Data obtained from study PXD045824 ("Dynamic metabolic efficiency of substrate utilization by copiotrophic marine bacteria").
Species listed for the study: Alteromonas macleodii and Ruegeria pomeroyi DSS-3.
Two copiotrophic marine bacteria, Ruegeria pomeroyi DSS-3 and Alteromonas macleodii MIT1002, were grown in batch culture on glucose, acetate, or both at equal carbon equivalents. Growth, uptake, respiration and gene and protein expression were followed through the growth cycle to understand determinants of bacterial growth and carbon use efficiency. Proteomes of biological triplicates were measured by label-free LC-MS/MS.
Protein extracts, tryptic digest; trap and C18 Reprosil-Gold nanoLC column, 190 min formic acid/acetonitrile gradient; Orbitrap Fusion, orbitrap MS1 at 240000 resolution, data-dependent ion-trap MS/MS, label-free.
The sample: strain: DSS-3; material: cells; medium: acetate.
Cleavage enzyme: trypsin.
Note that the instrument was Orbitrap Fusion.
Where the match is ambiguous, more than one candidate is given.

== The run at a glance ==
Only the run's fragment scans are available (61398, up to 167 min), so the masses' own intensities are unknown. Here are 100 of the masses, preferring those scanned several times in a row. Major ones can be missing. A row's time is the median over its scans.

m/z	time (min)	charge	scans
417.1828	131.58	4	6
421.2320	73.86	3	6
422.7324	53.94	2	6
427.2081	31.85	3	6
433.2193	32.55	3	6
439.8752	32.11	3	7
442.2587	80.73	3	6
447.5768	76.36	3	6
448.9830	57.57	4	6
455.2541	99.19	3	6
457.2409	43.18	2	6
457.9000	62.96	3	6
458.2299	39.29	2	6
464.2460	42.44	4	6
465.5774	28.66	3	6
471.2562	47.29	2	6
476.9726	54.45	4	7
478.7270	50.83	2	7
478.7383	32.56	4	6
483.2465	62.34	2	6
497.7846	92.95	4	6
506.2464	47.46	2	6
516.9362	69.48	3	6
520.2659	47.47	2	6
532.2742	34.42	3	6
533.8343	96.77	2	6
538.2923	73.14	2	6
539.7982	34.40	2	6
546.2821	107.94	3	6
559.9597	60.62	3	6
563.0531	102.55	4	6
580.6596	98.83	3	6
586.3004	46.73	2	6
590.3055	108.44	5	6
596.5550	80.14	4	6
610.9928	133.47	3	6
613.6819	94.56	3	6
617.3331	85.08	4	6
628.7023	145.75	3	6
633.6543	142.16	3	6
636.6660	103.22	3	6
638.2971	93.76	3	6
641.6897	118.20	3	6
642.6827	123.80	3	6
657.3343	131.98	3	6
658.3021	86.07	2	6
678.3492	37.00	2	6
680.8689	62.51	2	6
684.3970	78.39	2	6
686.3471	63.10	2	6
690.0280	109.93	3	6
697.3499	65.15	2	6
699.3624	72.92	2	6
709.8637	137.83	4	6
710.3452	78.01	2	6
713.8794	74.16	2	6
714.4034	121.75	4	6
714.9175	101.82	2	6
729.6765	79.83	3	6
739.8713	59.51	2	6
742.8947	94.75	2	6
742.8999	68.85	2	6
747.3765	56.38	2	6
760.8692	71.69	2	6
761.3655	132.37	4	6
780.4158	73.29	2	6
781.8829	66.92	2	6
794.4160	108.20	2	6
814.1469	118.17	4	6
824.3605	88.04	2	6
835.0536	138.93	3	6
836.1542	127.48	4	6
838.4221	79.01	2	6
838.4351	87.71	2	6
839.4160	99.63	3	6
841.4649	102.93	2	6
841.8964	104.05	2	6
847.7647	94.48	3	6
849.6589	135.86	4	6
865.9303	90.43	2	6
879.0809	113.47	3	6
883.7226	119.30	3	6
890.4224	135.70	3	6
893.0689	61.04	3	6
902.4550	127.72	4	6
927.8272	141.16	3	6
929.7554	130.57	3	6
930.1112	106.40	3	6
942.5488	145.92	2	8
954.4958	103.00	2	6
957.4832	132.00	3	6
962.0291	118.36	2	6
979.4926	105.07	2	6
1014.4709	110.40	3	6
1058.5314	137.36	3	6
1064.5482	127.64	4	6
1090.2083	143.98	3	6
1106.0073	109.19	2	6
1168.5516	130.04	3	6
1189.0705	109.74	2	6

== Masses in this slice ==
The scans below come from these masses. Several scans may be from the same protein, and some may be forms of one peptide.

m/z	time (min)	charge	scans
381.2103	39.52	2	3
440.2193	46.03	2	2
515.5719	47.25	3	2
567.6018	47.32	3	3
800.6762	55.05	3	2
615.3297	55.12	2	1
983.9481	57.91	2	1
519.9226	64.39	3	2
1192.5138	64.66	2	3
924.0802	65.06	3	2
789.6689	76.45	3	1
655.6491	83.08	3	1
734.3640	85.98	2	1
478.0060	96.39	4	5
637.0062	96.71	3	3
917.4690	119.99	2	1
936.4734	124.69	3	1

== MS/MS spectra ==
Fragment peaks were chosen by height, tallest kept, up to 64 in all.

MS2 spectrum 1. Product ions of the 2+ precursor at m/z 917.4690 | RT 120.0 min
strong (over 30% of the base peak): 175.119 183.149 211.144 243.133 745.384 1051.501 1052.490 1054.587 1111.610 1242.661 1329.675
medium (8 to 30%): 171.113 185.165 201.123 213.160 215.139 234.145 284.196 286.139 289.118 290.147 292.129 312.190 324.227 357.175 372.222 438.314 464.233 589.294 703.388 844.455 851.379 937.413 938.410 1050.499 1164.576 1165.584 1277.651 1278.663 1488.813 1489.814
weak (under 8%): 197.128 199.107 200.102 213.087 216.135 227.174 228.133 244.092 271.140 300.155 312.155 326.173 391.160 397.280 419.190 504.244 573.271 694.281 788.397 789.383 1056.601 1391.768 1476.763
Proposed peptides:
1. ADLGFSMGPIVGVAVEDR with an M+1 precursor, 99%
Source protein: Phosphodiester glycosidase domain-containing protein (SPO3836, Q5LLT5)
Marked peaks:
* 175.119 = y1 +R
* 290.147 = y2 +D
* 419.190 = y3 +E
* 589.294 = y5 +AV
* 745.384 = y7 +GV
* 844.455 = y8 +V
* 1054.587 = y10 +PI
* 1111.610 = y11 +G
* 1242.661 = y12 +M
* 1329.675 = y13 +S
* 1476.763 = y14 +F
* 300.155 = b3 +ADL
* 357.175 = b4 +G
* 504.244 = b5 +F
* 573.271 = b6-H2O
* 171.113 = internal LG
* 183.149 = internal PI-CO
* 185.165 = internal IV-CO
* 211.144 = internal PI
* 213.160 = internal IV
* 228.133 = internal GVA
* 286.139 = internal DLG
* 292.129 = internal GFS

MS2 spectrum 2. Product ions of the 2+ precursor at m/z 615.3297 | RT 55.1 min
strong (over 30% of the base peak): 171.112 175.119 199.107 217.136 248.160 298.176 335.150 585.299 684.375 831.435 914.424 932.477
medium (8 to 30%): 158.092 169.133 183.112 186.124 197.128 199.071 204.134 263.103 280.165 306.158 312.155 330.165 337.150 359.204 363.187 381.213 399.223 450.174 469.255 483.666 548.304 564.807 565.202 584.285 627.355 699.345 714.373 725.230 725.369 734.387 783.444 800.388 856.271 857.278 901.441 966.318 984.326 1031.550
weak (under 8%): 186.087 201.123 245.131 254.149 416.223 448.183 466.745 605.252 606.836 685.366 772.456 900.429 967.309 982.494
Proposed peptides:
1. TPVTPWGKDTK, 99%
Source protein: Large ribosomal subunit protein uL2 (rplB, Q5LW59)
Marked peaks:
* 248.160 = y2 +TK
* 363.187 = y3 +D
* 548.304 = y5 +GK
* 734.387 = y6 +W
* 831.435 = y7 +P
* 416.223 = y7++
* 932.477 = y8 +T
* 466.745 = y8++
* 1031.550 = y9 +V
* 564.807 = y10++ +P
* 199.107 = b2 +TP
* 298.176 = b3 +V
* 399.223 = b4 +T
* 982.494 = b9
* 280.165 = b3-H2O
* 381.213 = b4-H2O
* 171.112 = a2
* 469.255 = internal PWGK
* 584.285 = internal PWGKD
Probably co-isolated: MIQMC(cam)DDC(cam)R, 2+, precursor 614.73. Ions: y1 175.119, b2 245.131, y2 335.150, y3 450.174, y4 565.202, y5 725.230, y6 856.271, y7 984.326

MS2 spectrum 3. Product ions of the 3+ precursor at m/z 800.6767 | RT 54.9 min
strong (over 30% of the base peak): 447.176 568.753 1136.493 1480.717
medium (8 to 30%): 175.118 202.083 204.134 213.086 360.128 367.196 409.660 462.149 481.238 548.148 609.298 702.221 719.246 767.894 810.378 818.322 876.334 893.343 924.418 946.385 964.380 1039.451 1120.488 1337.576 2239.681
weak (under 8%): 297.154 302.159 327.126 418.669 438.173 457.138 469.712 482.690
Proposed peptides:
1. QEC(cam)M(ox)ATVGAVSNPDNSNQNYGK, 99%
Source protein: Large ribosomal subunit protein uL2 (rplB, Q5LW59)
Marked peaks:
* 204.134 = y2 +GK
* 367.196 = y3 +Y
* 481.238 = y4 +N
* 609.298 = y5 +Q
* 810.378 = y7 +SN
* 924.418 = y8 +N
* 1039.451 = y9 +D
* 1136.493 = y10 +P
* 568.753 = y10++
* 1337.576 = y12 +SN
* 893.343 = b8
* 964.380 = b9 +A
* 548.148 = b4-NH3
* 719.246 = b6-H2O
* 818.322 = b7-H2O
* 876.334 = b8-NH3
* 946.385 = b9-H2O
* 202.083 = internal SN
* 213.086 = internal PD

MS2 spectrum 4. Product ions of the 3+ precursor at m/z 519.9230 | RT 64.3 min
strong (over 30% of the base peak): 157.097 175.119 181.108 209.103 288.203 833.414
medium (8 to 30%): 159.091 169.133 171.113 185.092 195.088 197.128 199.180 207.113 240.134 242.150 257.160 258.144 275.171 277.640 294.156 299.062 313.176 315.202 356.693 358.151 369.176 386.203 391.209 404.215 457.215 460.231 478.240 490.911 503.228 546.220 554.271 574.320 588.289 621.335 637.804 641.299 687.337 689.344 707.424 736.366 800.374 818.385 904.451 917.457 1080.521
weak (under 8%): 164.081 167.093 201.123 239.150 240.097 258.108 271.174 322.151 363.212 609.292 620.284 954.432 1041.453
Proposed peptides:
1. SPVGHYVEDGIEQK, 99%
Source protein: Phosphodiester glycosidase domain-containing protein (SPO3836, Q5LLT5)
Marked peaks:
* 275.171 = y2 +QK
* 404.215 = y3 +E
* 574.320 = y5 +GI
* 689.344 = y6 +D
* 818.385 = y7 +E
* 917.457 = y8 +V
* 1080.521 = y9 +Y
* 609.292 = y10++ +H
* 637.804 = y11++ +G
* 687.337 = y12++ +V
* 490.911 = y13+++ +P
* 185.092 = b2 +SP
* 478.240 = b5 +VGH
* 641.299 = b6 +Y
* 1041.453 = b10
* 257.160 = y2-H2O
* 258.144 = y2-NH3
* 386.203 = y3-H2O
* 800.374 = y7-H2O
* 460.231 = b5-H2O
* 157.097 = a2
* 294.156 = internal VGH
* 358.151 = internal GHY
* 391.209 = internal PVGH
* 457.215 = internal VGHY
* 554.271 = internal PVGHY

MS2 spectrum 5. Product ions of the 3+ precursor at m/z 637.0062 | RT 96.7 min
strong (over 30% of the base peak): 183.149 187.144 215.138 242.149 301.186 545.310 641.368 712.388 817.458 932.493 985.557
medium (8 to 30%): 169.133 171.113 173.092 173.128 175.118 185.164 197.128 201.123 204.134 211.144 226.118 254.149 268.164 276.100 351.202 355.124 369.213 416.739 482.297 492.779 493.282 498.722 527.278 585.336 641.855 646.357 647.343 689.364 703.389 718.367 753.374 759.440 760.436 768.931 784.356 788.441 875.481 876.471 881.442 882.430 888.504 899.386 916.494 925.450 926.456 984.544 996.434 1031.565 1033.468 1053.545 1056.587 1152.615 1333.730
Proposed peptides:
1. SGMPIGTIVHNIEMKPGK, 99%
Source protein: Large ribosomal subunit protein uL2 (rplB, Q5LW59)
Marked peaks:
* 204.134 = y2 +GK
* 301.186 = y3 +P
* 689.364 = y6 +EMK
* 916.494 = y8 +NI
* 1053.545 = y9 +H
* 527.278 = y9++
* 1152.615 = y10 +V
* 712.388 = y13++ +GTI
* 768.931 = y14++ +I
* 817.458 = y15++ +P
* 545.310 = y15+++
* 276.100 = b3 +SGM
* 703.389 = y13-H2O++
* 268.164 = internal PIG
* 369.213 = internal PIGT
* 482.297 = internal PIGTI

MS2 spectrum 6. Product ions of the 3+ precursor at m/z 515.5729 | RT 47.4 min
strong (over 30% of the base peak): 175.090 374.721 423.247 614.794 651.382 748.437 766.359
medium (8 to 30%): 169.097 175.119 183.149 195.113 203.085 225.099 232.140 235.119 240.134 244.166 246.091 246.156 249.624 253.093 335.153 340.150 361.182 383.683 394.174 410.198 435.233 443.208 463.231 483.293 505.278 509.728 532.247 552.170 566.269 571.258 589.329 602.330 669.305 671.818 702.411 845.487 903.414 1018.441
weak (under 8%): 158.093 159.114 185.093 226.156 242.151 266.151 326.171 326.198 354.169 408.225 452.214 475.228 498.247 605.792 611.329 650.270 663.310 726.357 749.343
Proposed peptides:
1. AMNPIDHPHGGGEGR, 99%
Source protein: Large ribosomal subunit protein uL2 (rplB, Q5LW59)
Marked peaks:
* 175.119 = y1 +R
* 232.140 = y2 +G
* 361.182 = y3 +E
* 475.228 = y5 +GG
* 532.247 = y6 +G
* 669.305 = y7 +H
* 335.153 = y7++
* 766.359 = y8 +P
* 383.683 = y8++
* 903.414 = y9 +H
* 452.214 = y9++
* 1018.441 = y10 +D
* 509.728 = y10++
* 566.269 = y11++ +I
* 614.794 = y12++ +P
* 410.198 = y12+++
* 671.818 = y13++ +N
* 203.085 = b2 +AM
* 158.093 = y1-NH3
* 749.343 = y8-NH3
* 443.208 = y9-H2O++
* 605.792 = y12-H2O++
* 663.310 = y13-NH3++
* 175.090 = a2
* 326.171 = internal PID
* 463.231 = internal PIDH

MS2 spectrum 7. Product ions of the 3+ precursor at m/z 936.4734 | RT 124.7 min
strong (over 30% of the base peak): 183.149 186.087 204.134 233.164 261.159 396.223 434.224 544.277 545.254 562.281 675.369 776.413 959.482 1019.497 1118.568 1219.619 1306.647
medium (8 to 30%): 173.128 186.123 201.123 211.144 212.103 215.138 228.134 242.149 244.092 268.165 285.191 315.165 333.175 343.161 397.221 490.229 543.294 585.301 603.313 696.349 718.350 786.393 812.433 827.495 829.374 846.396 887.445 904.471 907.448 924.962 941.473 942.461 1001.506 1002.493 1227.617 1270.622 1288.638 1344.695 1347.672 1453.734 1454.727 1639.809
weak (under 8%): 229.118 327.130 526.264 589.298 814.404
Proposed peptides:
1. LFLNDVEGAPLGQFSTVDQTLQTEGK, 99%
Source protein: Phosphodiester glycosidase domain-containing protein (SPO3836, Q5LLT5)
Marked peaks:
* 204.134 = y2 +GK
* 333.175 = y3 +E
* 434.224 = y4 +T
* 562.281 = y5 +Q
* 675.369 = y6 +L
* 776.413 = y7 +T
* 904.471 = y8 +Q
* 1019.497 = y9 +D
* 1118.568 = y10 +V
* 1219.619 = y11 +T
* 1306.647 = y12 +S
* 924.962 = y17++
* 1347.672 = y25++
* 261.159 = b2 +LF
* 603.313 = b5 +LND
* 959.482 = b9
* 186.123 = y2-H2O
* 315.165 = y3-H2O
* 544.277 = y5-H2O
* 545.254 = y5-NH3
* 887.445 = y8-NH3
* 1288.638 = y12-H2O
* 718.350 = y13-H2O++
* 585.301 = b5-H2O
* 814.404 = b7-NH3
* 941.473 = b9-H2O
* 942.461 = b9-NH3
* 233.164 = a2
* 173.128 = internal TV-CO
* 183.149 = internal PL-CO
* 186.087 = internal GQ
* 201.123 = internal TV
* 211.144 = internal PL
* 215.138 = internal TL
* 228.134 = internal LN
* 229.118 = internal VE
* 242.149 = internal LQ
* 244.092 = internal DQ
* 268.165 = internal PLG
* 343.161 = internal LND
* 396.223 = internal PLGQ
* 490.229 = internal FLND
* 543.294 = internal PLGQF

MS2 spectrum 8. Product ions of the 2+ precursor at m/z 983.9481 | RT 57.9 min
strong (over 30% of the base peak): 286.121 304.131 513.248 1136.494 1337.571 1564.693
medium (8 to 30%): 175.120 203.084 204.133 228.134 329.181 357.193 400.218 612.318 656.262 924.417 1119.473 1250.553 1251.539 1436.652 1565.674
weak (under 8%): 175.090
Relative to scan 3, this peptide measures about 433.13 Da lighter. Recurring here: that scan's y2, y8, y10 and y12.
Proposed peptides:
1. MATVGAVSNPDNSNQNYGK, 99%
Source protein: Large ribosomal subunit protein uL2 (rplB, Q5LW59)
Marked peaks:
* 204.133 = y2 +GK
* 924.417 = y8
* 1136.494 = y10 +PD
* 1250.553 = y11 +N
* 1337.571 = y12 +S
* 1436.652 = y13 +V
* 1564.693 = y15 +GA
* 203.084 = b2 +MA
* 304.131 = b3 +T
* 1119.473 = y10-NH3
* 286.121 = b3-H2O
* 513.248 = b6-H2O
* 612.318 = b7-H2O
* 175.090 = a2
* 228.134 = internal VGA
* 329.181 = internal ATVG
* 656.262 = internal PDNSNQ

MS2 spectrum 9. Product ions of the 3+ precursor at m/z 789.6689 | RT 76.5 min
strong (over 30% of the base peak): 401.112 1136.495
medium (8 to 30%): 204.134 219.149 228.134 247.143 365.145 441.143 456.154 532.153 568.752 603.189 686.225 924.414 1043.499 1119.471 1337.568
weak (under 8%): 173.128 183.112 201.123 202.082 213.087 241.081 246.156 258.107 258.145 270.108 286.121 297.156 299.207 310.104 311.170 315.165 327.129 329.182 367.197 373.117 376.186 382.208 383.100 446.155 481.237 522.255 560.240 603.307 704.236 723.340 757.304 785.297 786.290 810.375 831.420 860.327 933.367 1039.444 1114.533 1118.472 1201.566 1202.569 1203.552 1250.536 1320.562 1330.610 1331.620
Relative to scan 3, this peptide measures about 33.02 Da lighter. Shared peaks include that scan's y3, y4, y7, y8, y9, y10, y10++ and y12. Moved by the same mass: that scan's b8 to 860.327.
Proposed peptides:
1. (pyro)-QEC(cam)MATVGAVSNPDNSNQNYGK, 99%
Source protein: Large ribosomal subunit protein uL2 (rplB, Q5LW59)
Marked peaks:
* 204.134 = y2 +GK
* 367.197 = y3 +Y
* 481.237 = y4 +N
* 723.340 = y6 +NQ
* 810.375 = y7 +S
* 924.414 = y8 +N
* 1039.444 = y9 +D
* 1136.495 = y10 +P
* 568.752 = y10++
* 1250.536 = y11 +N
* 1337.568 = y12 +S
* 241.081 = b2 +(pyro)-QE
* 401.112 = b3 +C(cam)
* 532.153 = b4 +M
* 603.189 = b5 +A
* 704.236 = b6 +T
* 860.327 = b8 +VG
* 1119.471 = y10-NH3
* 560.240 = y10-NH3++
* 383.100 = b3-H2O
* 686.225 = b6-H2O
* 785.297 = b7-H2O
* 213.087 = a2
* 373.117 = a3
* 173.128 = internal TV-CO
* 183.112 = internal TV-H2O
* 201.123 = internal TV
* 202.082 = internal SN
* 228.134 = internal VGA
* 258.145 = internal TVG
* 315.165 = internal GAVS
* 327.129 = internal NPD
* 329.182 = internal ATVG
Probably co-isolated: FVESAPDEVVEEAR, 2+, precursor 788.88. Ions: y2 246.156, b2 247.143, b3 376.186, y5 603.307, y7 831.420, y9 1043.499, y10 1114.533, y11 1201.566, y12 1330.610

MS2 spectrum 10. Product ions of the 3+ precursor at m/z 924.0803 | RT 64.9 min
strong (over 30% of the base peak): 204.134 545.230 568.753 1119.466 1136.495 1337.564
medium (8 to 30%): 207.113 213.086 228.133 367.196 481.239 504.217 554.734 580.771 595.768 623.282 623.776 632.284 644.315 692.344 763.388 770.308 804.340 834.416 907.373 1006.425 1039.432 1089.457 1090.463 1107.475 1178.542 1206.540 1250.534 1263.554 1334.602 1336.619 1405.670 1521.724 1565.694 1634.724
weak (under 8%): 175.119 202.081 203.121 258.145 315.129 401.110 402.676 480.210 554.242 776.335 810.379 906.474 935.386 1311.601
Relative to scan 8, this peptide measures about 803.34 Da heavier. Recurring here: that scan's y2, y10, y11 and y12. Shifted by that mass: scan 8's b2 to 1006.425 (b8 here), b3 to 1107.475 (b9 here).
Proposed peptides:
1. MVRQEC(cam)MATVGAVSNPDNSNQNYGK, 99%
Source protein: Large ribosomal subunit protein uL2 (rplB, Q5LW59)
Marked peaks:
* 204.134 = y2 +GK
* 367.196 = y3 +Y
* 481.239 = y4 +N
* 810.379 = y7 +SNQ
* 1039.432 = y9 +DN
* 1136.495 = y10 +P
* 568.753 = y10++
* 1250.534 = y11 +N
* 1337.564 = y12 +S
* 258.145 = b4++
* 644.315 = b5 +E
* 804.340 = b6 +C(cam)
* 402.676 = b6++
* 935.386 = b7 +M
* 1006.425 = b8 +A
* 1107.475 = b9 +T
* 554.242 = b9++
* 1206.540 = b10 +V
* 1263.554 = b11 +G
* 632.284 = b11++
* 1334.602 = b12 +A
* 1634.724 = b15 +VSN
* 907.373 = y8-NH3
* 1119.466 = y10-NH3
* 1311.601 = y24-NH3++
* 1089.457 = b9-H2O
* 1090.463 = b9-NH3
* 545.230 = b9-H2O++
* 623.282 = b11-H2O++
* 623.776 = b11-NH3++
* 203.121 = a2
* 1178.542 = a10
* 202.081 = internal SN
* 213.086 = internal PD
* 228.133 = internal VGA

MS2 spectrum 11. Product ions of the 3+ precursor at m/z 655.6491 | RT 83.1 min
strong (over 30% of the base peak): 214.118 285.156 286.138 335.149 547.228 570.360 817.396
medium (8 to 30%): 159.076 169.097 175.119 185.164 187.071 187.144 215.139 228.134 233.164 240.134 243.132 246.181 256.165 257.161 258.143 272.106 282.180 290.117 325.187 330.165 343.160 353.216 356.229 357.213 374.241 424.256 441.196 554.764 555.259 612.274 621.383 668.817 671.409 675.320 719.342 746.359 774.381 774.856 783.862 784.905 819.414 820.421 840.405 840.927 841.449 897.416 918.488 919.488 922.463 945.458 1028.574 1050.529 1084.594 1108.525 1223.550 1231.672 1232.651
Proposed peptides:
1. ADVIETLDYQAAKPDC(cam)R, 99%
Source protein: Phosphodiester glycosidase domain-containing protein (SPO3836, Q5LLT5)
Marked peaks:
* 175.119 = y1 +R
* 335.149 = y2 +C(cam)
* 547.228 = y4 +PD
* 675.320 = y5 +K
* 746.359 = y6 +A
* 817.396 = y7 +A
* 945.458 = y8 +Q
* 1108.525 = y9 +Y
* 554.764 = y9++
* 1223.550 = y10 +D
* 612.274 = y10++
* 668.817 = y11++ +L
* 719.342 = y12++ +T
* 783.862 = y13++ +E
* 840.405 = y14++ +I
* 187.071 = b2 +AD
* 286.138 = b3 +V
* 774.856 = y13-H2O++
* 159.076 = a2
* 258.143 = a3
* 187.144 = internal TL-CO
* 215.139 = internal TL
* 243.132 = internal IE
* 330.165 = internal TLD
Probably co-isolated: AAAAIAAGHFDGQITPVQVK, 3+, precursor 655.69. Ions: b3 214.118, y2 246.181, b4 285.156, y3 374.241, y5 570.360, y6 671.409, y10 1084.594, y11 1231.672

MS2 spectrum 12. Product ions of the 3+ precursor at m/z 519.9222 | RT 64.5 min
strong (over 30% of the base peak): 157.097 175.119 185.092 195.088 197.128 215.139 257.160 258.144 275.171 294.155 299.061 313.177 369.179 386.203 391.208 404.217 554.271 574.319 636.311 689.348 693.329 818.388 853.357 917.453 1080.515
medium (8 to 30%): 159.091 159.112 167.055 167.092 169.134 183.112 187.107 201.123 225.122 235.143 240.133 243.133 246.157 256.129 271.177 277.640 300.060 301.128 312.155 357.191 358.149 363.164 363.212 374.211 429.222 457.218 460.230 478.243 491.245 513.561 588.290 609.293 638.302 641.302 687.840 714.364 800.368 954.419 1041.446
Same precursor as scan 4 and at about the same time. Recurring here: scan 4's y2, y3, y5, y6, y7, y8, y9 and y10++.
Proposed peptides:
1. SPVGHYVEDGIEQK, 99%
Source protein: Phosphodiester glycosidase domain-containing protein (SPO3836, Q5LLT5)
Marked peaks:
* 275.171 = y2 +QK
* 404.217 = y3 +E
* 574.319 = y5 +GI
* 689.348 = y6 +D
* 818.388 = y7 +E
* 917.453 = y8 +V
* 1080.515 = y9 +Y
* 609.293 = y10++ +H
* 185.092 = b2 +SP
* 478.243 = b5 +VGH
* 641.302 = b6 +Y
* 257.160 = y2-H2O
* 258.144 = y2-NH3
* 386.203 = y3-H2O
* 800.368 = y7-H2O
* 460.230 = b5-H2O
* 312.155 = b6-H2O++
* 157.097 = a2
* 294.155 = internal VGH
* 358.149 = internal GHY
* 391.208 = internal PVGH
* 457.218 = internal VGHY
* 554.271 = internal PVGHY
Probably co-isolated: EISSVSTC(cam)GDFQAR, 3+, precursor 519.57. Ions: y1 175.119, b2 243.133, y2 246.157, y5 636.311, y6 693.329, y7 853.357, y9 1041.446

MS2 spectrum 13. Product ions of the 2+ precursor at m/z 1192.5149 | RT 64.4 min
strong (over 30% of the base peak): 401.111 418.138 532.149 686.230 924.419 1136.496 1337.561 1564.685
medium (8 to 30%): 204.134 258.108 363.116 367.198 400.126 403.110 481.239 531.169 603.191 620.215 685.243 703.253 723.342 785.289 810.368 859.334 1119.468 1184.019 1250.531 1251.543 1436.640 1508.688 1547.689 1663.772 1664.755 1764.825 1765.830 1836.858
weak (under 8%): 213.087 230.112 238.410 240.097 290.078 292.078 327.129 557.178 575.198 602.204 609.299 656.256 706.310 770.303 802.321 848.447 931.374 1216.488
Against scan 3, the neutral mass is about 15.99 Da lighter. Recurring here: that scan's y2, y3, y4, y5, y7, y8, y10 and y12.
Proposed peptides:
1. QEC(cam)MATVGAVSNPDNSNQNYGK, 99%
Source protein: Large ribosomal subunit protein uL2 (rplB, Q5LW59)
Marked peaks:
* 204.134 = y2 +GK
* 367.198 = y3 +Y
* 481.239 = y4 +N
* 609.299 = y5 +Q
* 723.342 = y6 +N
* 810.368 = y7 +S
* 924.419 = y8 +N
* 1136.496 = y10 +PD
* 1250.531 = y11 +N
* 1337.561 = y12 +S
* 1436.640 = y13 +V
* 1564.685 = y15 +GA
* 1663.772 = y16 +V
* 1764.825 = y17 +T
* 258.108 = b2 +QE
* 418.138 = b3 +C(cam)
* 620.215 = b5 +MA
* 706.310 = y6-NH3
* 1119.468 = y10-NH3
* 1547.689 = y15-NH3
* 240.097 = b2-H2O
* 400.126 = b3-H2O
* 401.111 = b3-NH3
* 531.169 = b4-H2O
* 532.149 = b4-NH3
* 602.204 = b5-H2O
* 603.191 = b5-NH3
* 703.253 = b6-H2O
* 802.321 = b7-H2O
* 859.334 = b8-H2O
* 931.374 = b9-NH3
* 230.112 = a2
* 1184.019 = precursor-NH3++
* 213.087 = internal PD
* 290.078 = internal EC(cam)
* 292.078 = internal C(cam)M
* 327.129 = internal NPD
* 363.116 = internal C(cam)MA
* 1765.830 = y17 13C

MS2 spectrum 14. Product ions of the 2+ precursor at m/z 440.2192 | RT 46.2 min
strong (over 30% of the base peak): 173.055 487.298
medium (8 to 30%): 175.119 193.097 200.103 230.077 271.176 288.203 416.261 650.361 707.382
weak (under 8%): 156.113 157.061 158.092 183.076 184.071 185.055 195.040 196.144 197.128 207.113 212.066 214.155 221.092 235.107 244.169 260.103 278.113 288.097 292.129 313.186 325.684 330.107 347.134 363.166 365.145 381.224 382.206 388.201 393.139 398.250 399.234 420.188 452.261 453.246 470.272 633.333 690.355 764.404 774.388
Proposed peptides:
1. DGGYAQIR, 99%
Source protein: Large ribosomal subunit protein uL2 (rplB, Q5LW59)
Marked peaks:
* 175.119 = y1 +R
* 288.203 = y2 +I
* 416.261 = y3 +Q
* 487.298 = y4 +A
* 650.361 = y5 +Y
* 325.684 = y5++
* 707.382 = y6 +G
* 764.404 = y7 +G
* 173.055 = b2 +DG
* 230.077 = b3 +G
* 393.139 = b4 +Y
* 158.092 = y1-NH3
* 271.176 = y2-NH3
* 398.250 = y3-H2O
* 399.234 = y3-NH3
* 470.272 = y4-NH3
* 633.333 = y5-NH3
* 690.355 = y6-NH3
* 212.066 = b3-H2O
* 365.145 = a4
* 193.097 = internal GY-CO
* 200.103 = internal AQ
* 207.113 = internal YA-CO
* 221.092 = internal GY
* 235.107 = internal YA
* 278.113 = internal GGY
* 292.129 = internal GYA
* 313.186 = internal AQI
* 363.166 = internal YAQ
* 420.188 = internal GYAQ

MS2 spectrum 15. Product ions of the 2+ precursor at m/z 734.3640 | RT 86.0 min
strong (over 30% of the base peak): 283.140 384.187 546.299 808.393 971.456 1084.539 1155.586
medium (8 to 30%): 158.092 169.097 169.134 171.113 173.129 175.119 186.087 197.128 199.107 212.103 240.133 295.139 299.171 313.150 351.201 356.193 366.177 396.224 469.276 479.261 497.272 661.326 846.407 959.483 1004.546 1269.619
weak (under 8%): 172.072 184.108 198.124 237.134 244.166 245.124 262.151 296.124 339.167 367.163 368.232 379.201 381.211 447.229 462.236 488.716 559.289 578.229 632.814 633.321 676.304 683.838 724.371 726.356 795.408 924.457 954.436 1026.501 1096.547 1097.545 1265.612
Proposed peptides:
1. TPNALYFDGNISR, 99%
Source protein: Phosphodiester glycosidase domain-containing protein (SPO3836, Q5LLT5)
Marked peaks:
* 175.119 = y1 +R
* 262.151 = y2 +S
* 546.299 = y5 +GNI
* 661.326 = y6 +D
* 808.393 = y7 +F
* 971.456 = y8 +Y
* 1084.539 = y9 +L
* 1155.586 = y10 +A
* 1269.619 = y11 +N
* 683.838 = y12++ +P
* 199.107 = b2 +TP
* 313.150 = b3 +N
* 384.187 = b4 +A
* 497.272 = b5 +L
* 158.092 = y1-NH3
* 245.124 = y2-NH3
* 954.436 = y8-NH3
* 295.139 = b3-H2O
* 296.124 = b3-NH3
* 366.177 = b4-H2O
* 367.163 = b4-NH3
* 479.261 = b5-H2O
* 171.113 = a2
* 356.193 = a4
* 469.276 = a5
* 172.072 = internal GN
* 184.108 = internal PN-CO
* 186.087 = internal NA
* 212.103 = internal PN
* 283.140 = internal PNA
* 299.171 = internal NAL
* 396.224 = internal PNAL
* 462.236 = internal NALY
* 559.289 = internal PNALY

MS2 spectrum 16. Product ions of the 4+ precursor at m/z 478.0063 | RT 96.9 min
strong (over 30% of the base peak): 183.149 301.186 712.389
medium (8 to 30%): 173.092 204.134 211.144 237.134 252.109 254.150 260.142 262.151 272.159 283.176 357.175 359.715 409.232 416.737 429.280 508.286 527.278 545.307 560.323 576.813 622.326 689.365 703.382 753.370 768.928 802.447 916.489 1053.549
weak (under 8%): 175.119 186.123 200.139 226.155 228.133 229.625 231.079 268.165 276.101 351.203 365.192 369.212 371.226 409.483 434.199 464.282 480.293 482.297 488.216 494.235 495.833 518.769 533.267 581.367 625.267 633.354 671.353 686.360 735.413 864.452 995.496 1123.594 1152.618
Same neutral mass as scan 5, at another charge and at about the same time. Recurring here: scan 5's y6, y8, y9, y9++, y10, y13++, y14++ and y15+++.
Proposed peptides:
1. SGMPIGTIVHNIEMKPGK, 99%
Source protein: Large ribosomal subunit protein uL2 (rplB, Q5LW59)
Marked peaks:
* 204.134 = y2 +GK
* 301.186 = y3 +P
* 429.280 = y4 +K
* 560.323 = y5 +M
* 689.365 = y6 +E
* 802.447 = y7 +I
* 916.489 = y8 +N
* 1053.549 = y9 +H
* 527.278 = y9++
* 1152.618 = y10 +V
* 576.813 = y10++
* 633.354 = y11++ +I
* 712.389 = y13++ +GT
* 768.928 = y14++ +I
* 545.307 = y15+++ +P
* 409.232 = y15++++
* 276.101 = b3 +SGM
* 186.123 = y2-H2O
* 283.176 = y3-H2O
* 671.353 = y6-H2O
* 518.769 = y9-NH3++
* 703.382 = y13-H2O++
* 183.149 = internal PI-CO
* 200.139 = internal NI-CO
* 211.144 = internal PI
* 226.155 = internal KP
* 228.133 = internal NI
* 237.134 = internal VH
* 252.109 = internal HN
* 254.150 = internal IGT-H2O
* 260.142 = internal MK
* 268.165 = internal PIG
* 272.159 = internal IGT
* 357.175 = internal NIE
* 365.192 = internal HNI
* 369.212 = internal PIGT
* 371.226 = internal GTIV
* 482.297 = internal PIGTI
* 488.216 = internal NIEM
* 494.235 = internal HNIE
* 581.367 = internal PIGTIV
* 409.483 = y15++++ 13C

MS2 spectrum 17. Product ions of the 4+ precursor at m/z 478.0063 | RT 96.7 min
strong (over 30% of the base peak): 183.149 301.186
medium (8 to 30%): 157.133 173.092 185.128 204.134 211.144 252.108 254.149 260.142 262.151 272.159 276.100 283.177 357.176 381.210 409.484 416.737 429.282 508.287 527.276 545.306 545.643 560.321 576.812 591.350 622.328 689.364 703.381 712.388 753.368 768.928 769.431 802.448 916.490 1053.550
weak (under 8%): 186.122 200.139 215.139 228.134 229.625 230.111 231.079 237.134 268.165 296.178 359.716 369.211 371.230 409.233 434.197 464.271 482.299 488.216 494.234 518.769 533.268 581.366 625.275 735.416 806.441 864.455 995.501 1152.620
The same precursor as scan 16 and at about the same time. Recurring here: scan 16's y9, y9++, y10, y10++, y13++, y14++, y15+++ and y15++++.
Proposed peptides:
1. SGMPIGTIVHNIEMKPGK, 99%
Source protein: Large ribosomal subunit protein uL2 (rplB, Q5LW59)
Marked peaks:
* 204.134 = y2 +GK
* 301.186 = y3 +P
* 429.282 = y4 +K
* 560.321 = y5 +M
* 689.364 = y6 +E
* 802.448 = y7 +I
* 916.490 = y8 +N
* 1053.550 = y9 +H
* 527.276 = y9++
* 1152.620 = y10 +V
* 576.812 = y10++
* 712.388 = y13++ +GTI
* 768.928 = y14++ +I
* 545.306 = y15+++ +P
* 409.233 = y15++++
* 276.100 = b3 +SGM
* 186.122 = y2-H2O
* 283.177 = y3-H2O
* 518.769 = y9-NH3++
* 703.381 = y13-H2O++
* 254.149 = internal IGT-H2O
* 268.165 = internal PIG
* 272.159 = internal IGT
* 357.176 = internal NIE
* 369.211 = internal PIGT
* 371.230 = internal GTIV
* 482.299 = internal PIGTI
* 488.216 = internal NIEM
* 494.234 = internal HNIE
* 581.366 = internal PIGTIV
* 545.643 = y15+++ 13C
* 769.431 = y14++ 13C

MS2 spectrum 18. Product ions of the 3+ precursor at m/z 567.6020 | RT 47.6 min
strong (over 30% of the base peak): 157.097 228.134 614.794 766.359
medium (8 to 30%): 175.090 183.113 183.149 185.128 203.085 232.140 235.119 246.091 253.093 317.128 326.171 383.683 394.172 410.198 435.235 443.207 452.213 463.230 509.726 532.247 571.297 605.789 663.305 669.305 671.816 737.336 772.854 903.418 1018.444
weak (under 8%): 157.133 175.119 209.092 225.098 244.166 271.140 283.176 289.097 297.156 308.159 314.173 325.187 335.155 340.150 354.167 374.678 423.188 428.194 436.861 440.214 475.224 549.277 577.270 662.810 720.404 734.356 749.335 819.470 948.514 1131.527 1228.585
Compared with scan 6, the neutral mass is about 156.09 Da heavier. The peaks in common include that scan's y8, y8++, y9, y9++, y10, y10++, y12++ and y13++.
Proposed peptides:
1. GVAMNPIDHPHGGGEGR, 99%
Source protein: Large ribosomal subunit protein uL2 (rplB, Q5LW59)
Marked peaks:
* 175.119 = y1 +R
* 232.140 = y2 +G
* 475.224 = y5 +GGE
* 532.247 = y6 +G
* 669.305 = y7 +H
* 335.155 = y7++
* 766.359 = y8 +P
* 383.683 = y8++
* 903.418 = y9 +H
* 452.213 = y9++
* 1018.444 = y10 +D
* 509.726 = y10++
* 1131.527 = y11 +I
* 1228.585 = y12 +P
* 614.794 = y12++
* 671.816 = y13++ +N
* 737.336 = y14++ +M
* 772.854 = y15++ +A
* 157.097 = b2 +GV
* 228.134 = b3 +A
* 749.335 = y8-NH3
* 374.678 = y8-H2O++
* 443.207 = y9-H2O++
* 605.789 = y12-H2O++
* 662.810 = y13-H2O++
* 663.305 = y13-NH3++
* 175.090 = internal AM-CO
* 203.085 = internal AM
* 225.098 = internal DH-CO
* 235.119 = internal HP
* 246.091 = internal MN
* 253.093 = internal DH
* 317.128 = internal AMN
* 325.187 = internal NPI
* 326.171 = internal PID
* 440.214 = internal NPID
* 463.230 = internal PIDH

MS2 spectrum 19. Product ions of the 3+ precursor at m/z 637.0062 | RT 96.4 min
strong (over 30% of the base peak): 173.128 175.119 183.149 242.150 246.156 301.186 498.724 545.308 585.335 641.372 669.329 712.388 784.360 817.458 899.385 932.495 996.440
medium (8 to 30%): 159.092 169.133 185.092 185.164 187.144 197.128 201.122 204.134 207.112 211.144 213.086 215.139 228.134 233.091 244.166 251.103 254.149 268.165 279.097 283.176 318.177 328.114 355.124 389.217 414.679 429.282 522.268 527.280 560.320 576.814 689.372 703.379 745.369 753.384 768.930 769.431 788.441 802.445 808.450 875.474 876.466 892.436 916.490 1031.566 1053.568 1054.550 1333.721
Same precursor as scan 5 and at about the same time. Shared peaks include scan 5's y3, y6, y8, y9++, y13++, y14++, y15++ and y15+++.
Proposed peptides:
1. SGMPIGTIVHNIEMKPGK, 99%
Source protein: Large ribosomal subunit protein uL2 (rplB, Q5LW59)
Marked peaks:
* 204.134 = y2 +GK
* 301.186 = y3 +P
* 429.282 = y4 +K
* 560.320 = y5 +M
* 689.372 = y6 +E
* 802.445 = y7 +I
* 916.490 = y8 +N
* 527.280 = y9++ +H
* 576.814 = y10++ +V
* 712.388 = y13++ +GTI
* 768.930 = y14++ +I
* 817.458 = y15++ +P
* 545.308 = y15+++
* 283.176 = y3-H2O
* 703.379 = y13-H2O++
* 808.450 = y15-H2O++
* 268.165 = internal PIG
* 769.431 = y14++ 13C

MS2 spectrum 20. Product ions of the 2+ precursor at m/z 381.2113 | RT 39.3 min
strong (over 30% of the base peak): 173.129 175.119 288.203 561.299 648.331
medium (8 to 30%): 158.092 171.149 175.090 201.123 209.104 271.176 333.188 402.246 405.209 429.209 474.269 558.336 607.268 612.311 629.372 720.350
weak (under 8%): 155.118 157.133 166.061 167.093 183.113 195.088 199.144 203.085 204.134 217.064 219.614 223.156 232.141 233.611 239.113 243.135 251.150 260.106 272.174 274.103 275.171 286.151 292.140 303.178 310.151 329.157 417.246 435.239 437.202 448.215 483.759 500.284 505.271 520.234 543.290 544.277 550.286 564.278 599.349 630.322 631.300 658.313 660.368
Proposed peptides:
1. LSSGELR, 99%
Source protein: Large ribosomal subunit protein uL2 (rplB, Q5LW59)
Marked peaks:
* 175.119 = y1 +R
* 288.203 = y2 +L
* 417.246 = y3 +E
* 474.269 = y4 +G
* 561.299 = y5 +S
* 648.331 = y6 +S
* 201.123 = b2 +LS
* 158.092 = y1-NH3
* 271.176 = y2-NH3
* 543.290 = y5-H2O
* 544.277 = y5-NH3
* 630.322 = y6-H2O
* 631.300 = y6-NH3
* 183.113 = b2-H2O
* 173.129 = a2
* 243.135 = internal EL
* 274.103 = internal SGE

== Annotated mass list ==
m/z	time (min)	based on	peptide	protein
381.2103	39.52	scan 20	LSSGELR	rplB
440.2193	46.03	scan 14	DGGYAQIR	rplB
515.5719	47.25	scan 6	AMNPIDHPHGGGEGR	rplB
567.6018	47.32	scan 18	GVAMNPIDHPHGGGEGR	rplB
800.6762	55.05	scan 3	QEC(cam)M(ox)ATVGAVSNPDNSNQNYGK	rplB
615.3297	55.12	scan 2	TPVTPWGKDTK	rplB
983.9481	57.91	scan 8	MATVGAVSNPDNSNQNYGK	rplB
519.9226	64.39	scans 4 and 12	SPVGHYVEDGIEQK	Phosphodiester glycosidase domain-containing protein (Q5LLT5)
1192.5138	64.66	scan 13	QEC(cam)MATVGAVSNPDNSNQNYGK	rplB
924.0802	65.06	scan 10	MVRQEC(cam)MATVGAVSNPDNSNQNYGK	rplB
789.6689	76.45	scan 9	(pyro)-QEC(cam)MATVGAVSNPDNSNQNYGK	rplB
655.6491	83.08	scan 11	ADVIETLDYQAAKPDC(cam)R	Phosphodiester glycosidase domain-containing protein (Q5LLT5)
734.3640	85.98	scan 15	TPNALYFDGNISR	Phosphodiester glycosidase domain-containing protein (Q5LLT5)
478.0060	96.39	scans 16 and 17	SGMPIGTIVHNIEMKPGK	rplB
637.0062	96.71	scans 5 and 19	SGMPIGTIVHNIEMKPGK	rplB
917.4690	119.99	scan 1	ADLGFSMGPIVGVAVEDR with an M+1 precursor	Phosphodiester glycosidase domain-containing protein (Q5LLT5)
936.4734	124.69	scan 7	LFLNDVEGAPLGQFSTVDQTLQTEGK	Phosphodiester glycosidase domain-containing protein (Q5LLT5)

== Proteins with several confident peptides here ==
- Scans 1, 4, 7, 11, 12 and 15: 5 peptides of Phosphodiester glycosidase domain-containing protein (SPO3836, Q5LLT5). These scans cover residues 46-71, 87-100, 126-142, 207-219 and 228-245 of its 245 residues.
- Scans 2, 3, 5, 6, 8, 9, 10, 13, 14, 16, 17, 18, 19 and 20: 9 peptides of Large ribosomal subunit protein uL2 (rplB, Q5LW59). These scans cover residues 133-150, 168-207, 222-238 and 244-254 of its 280 residues.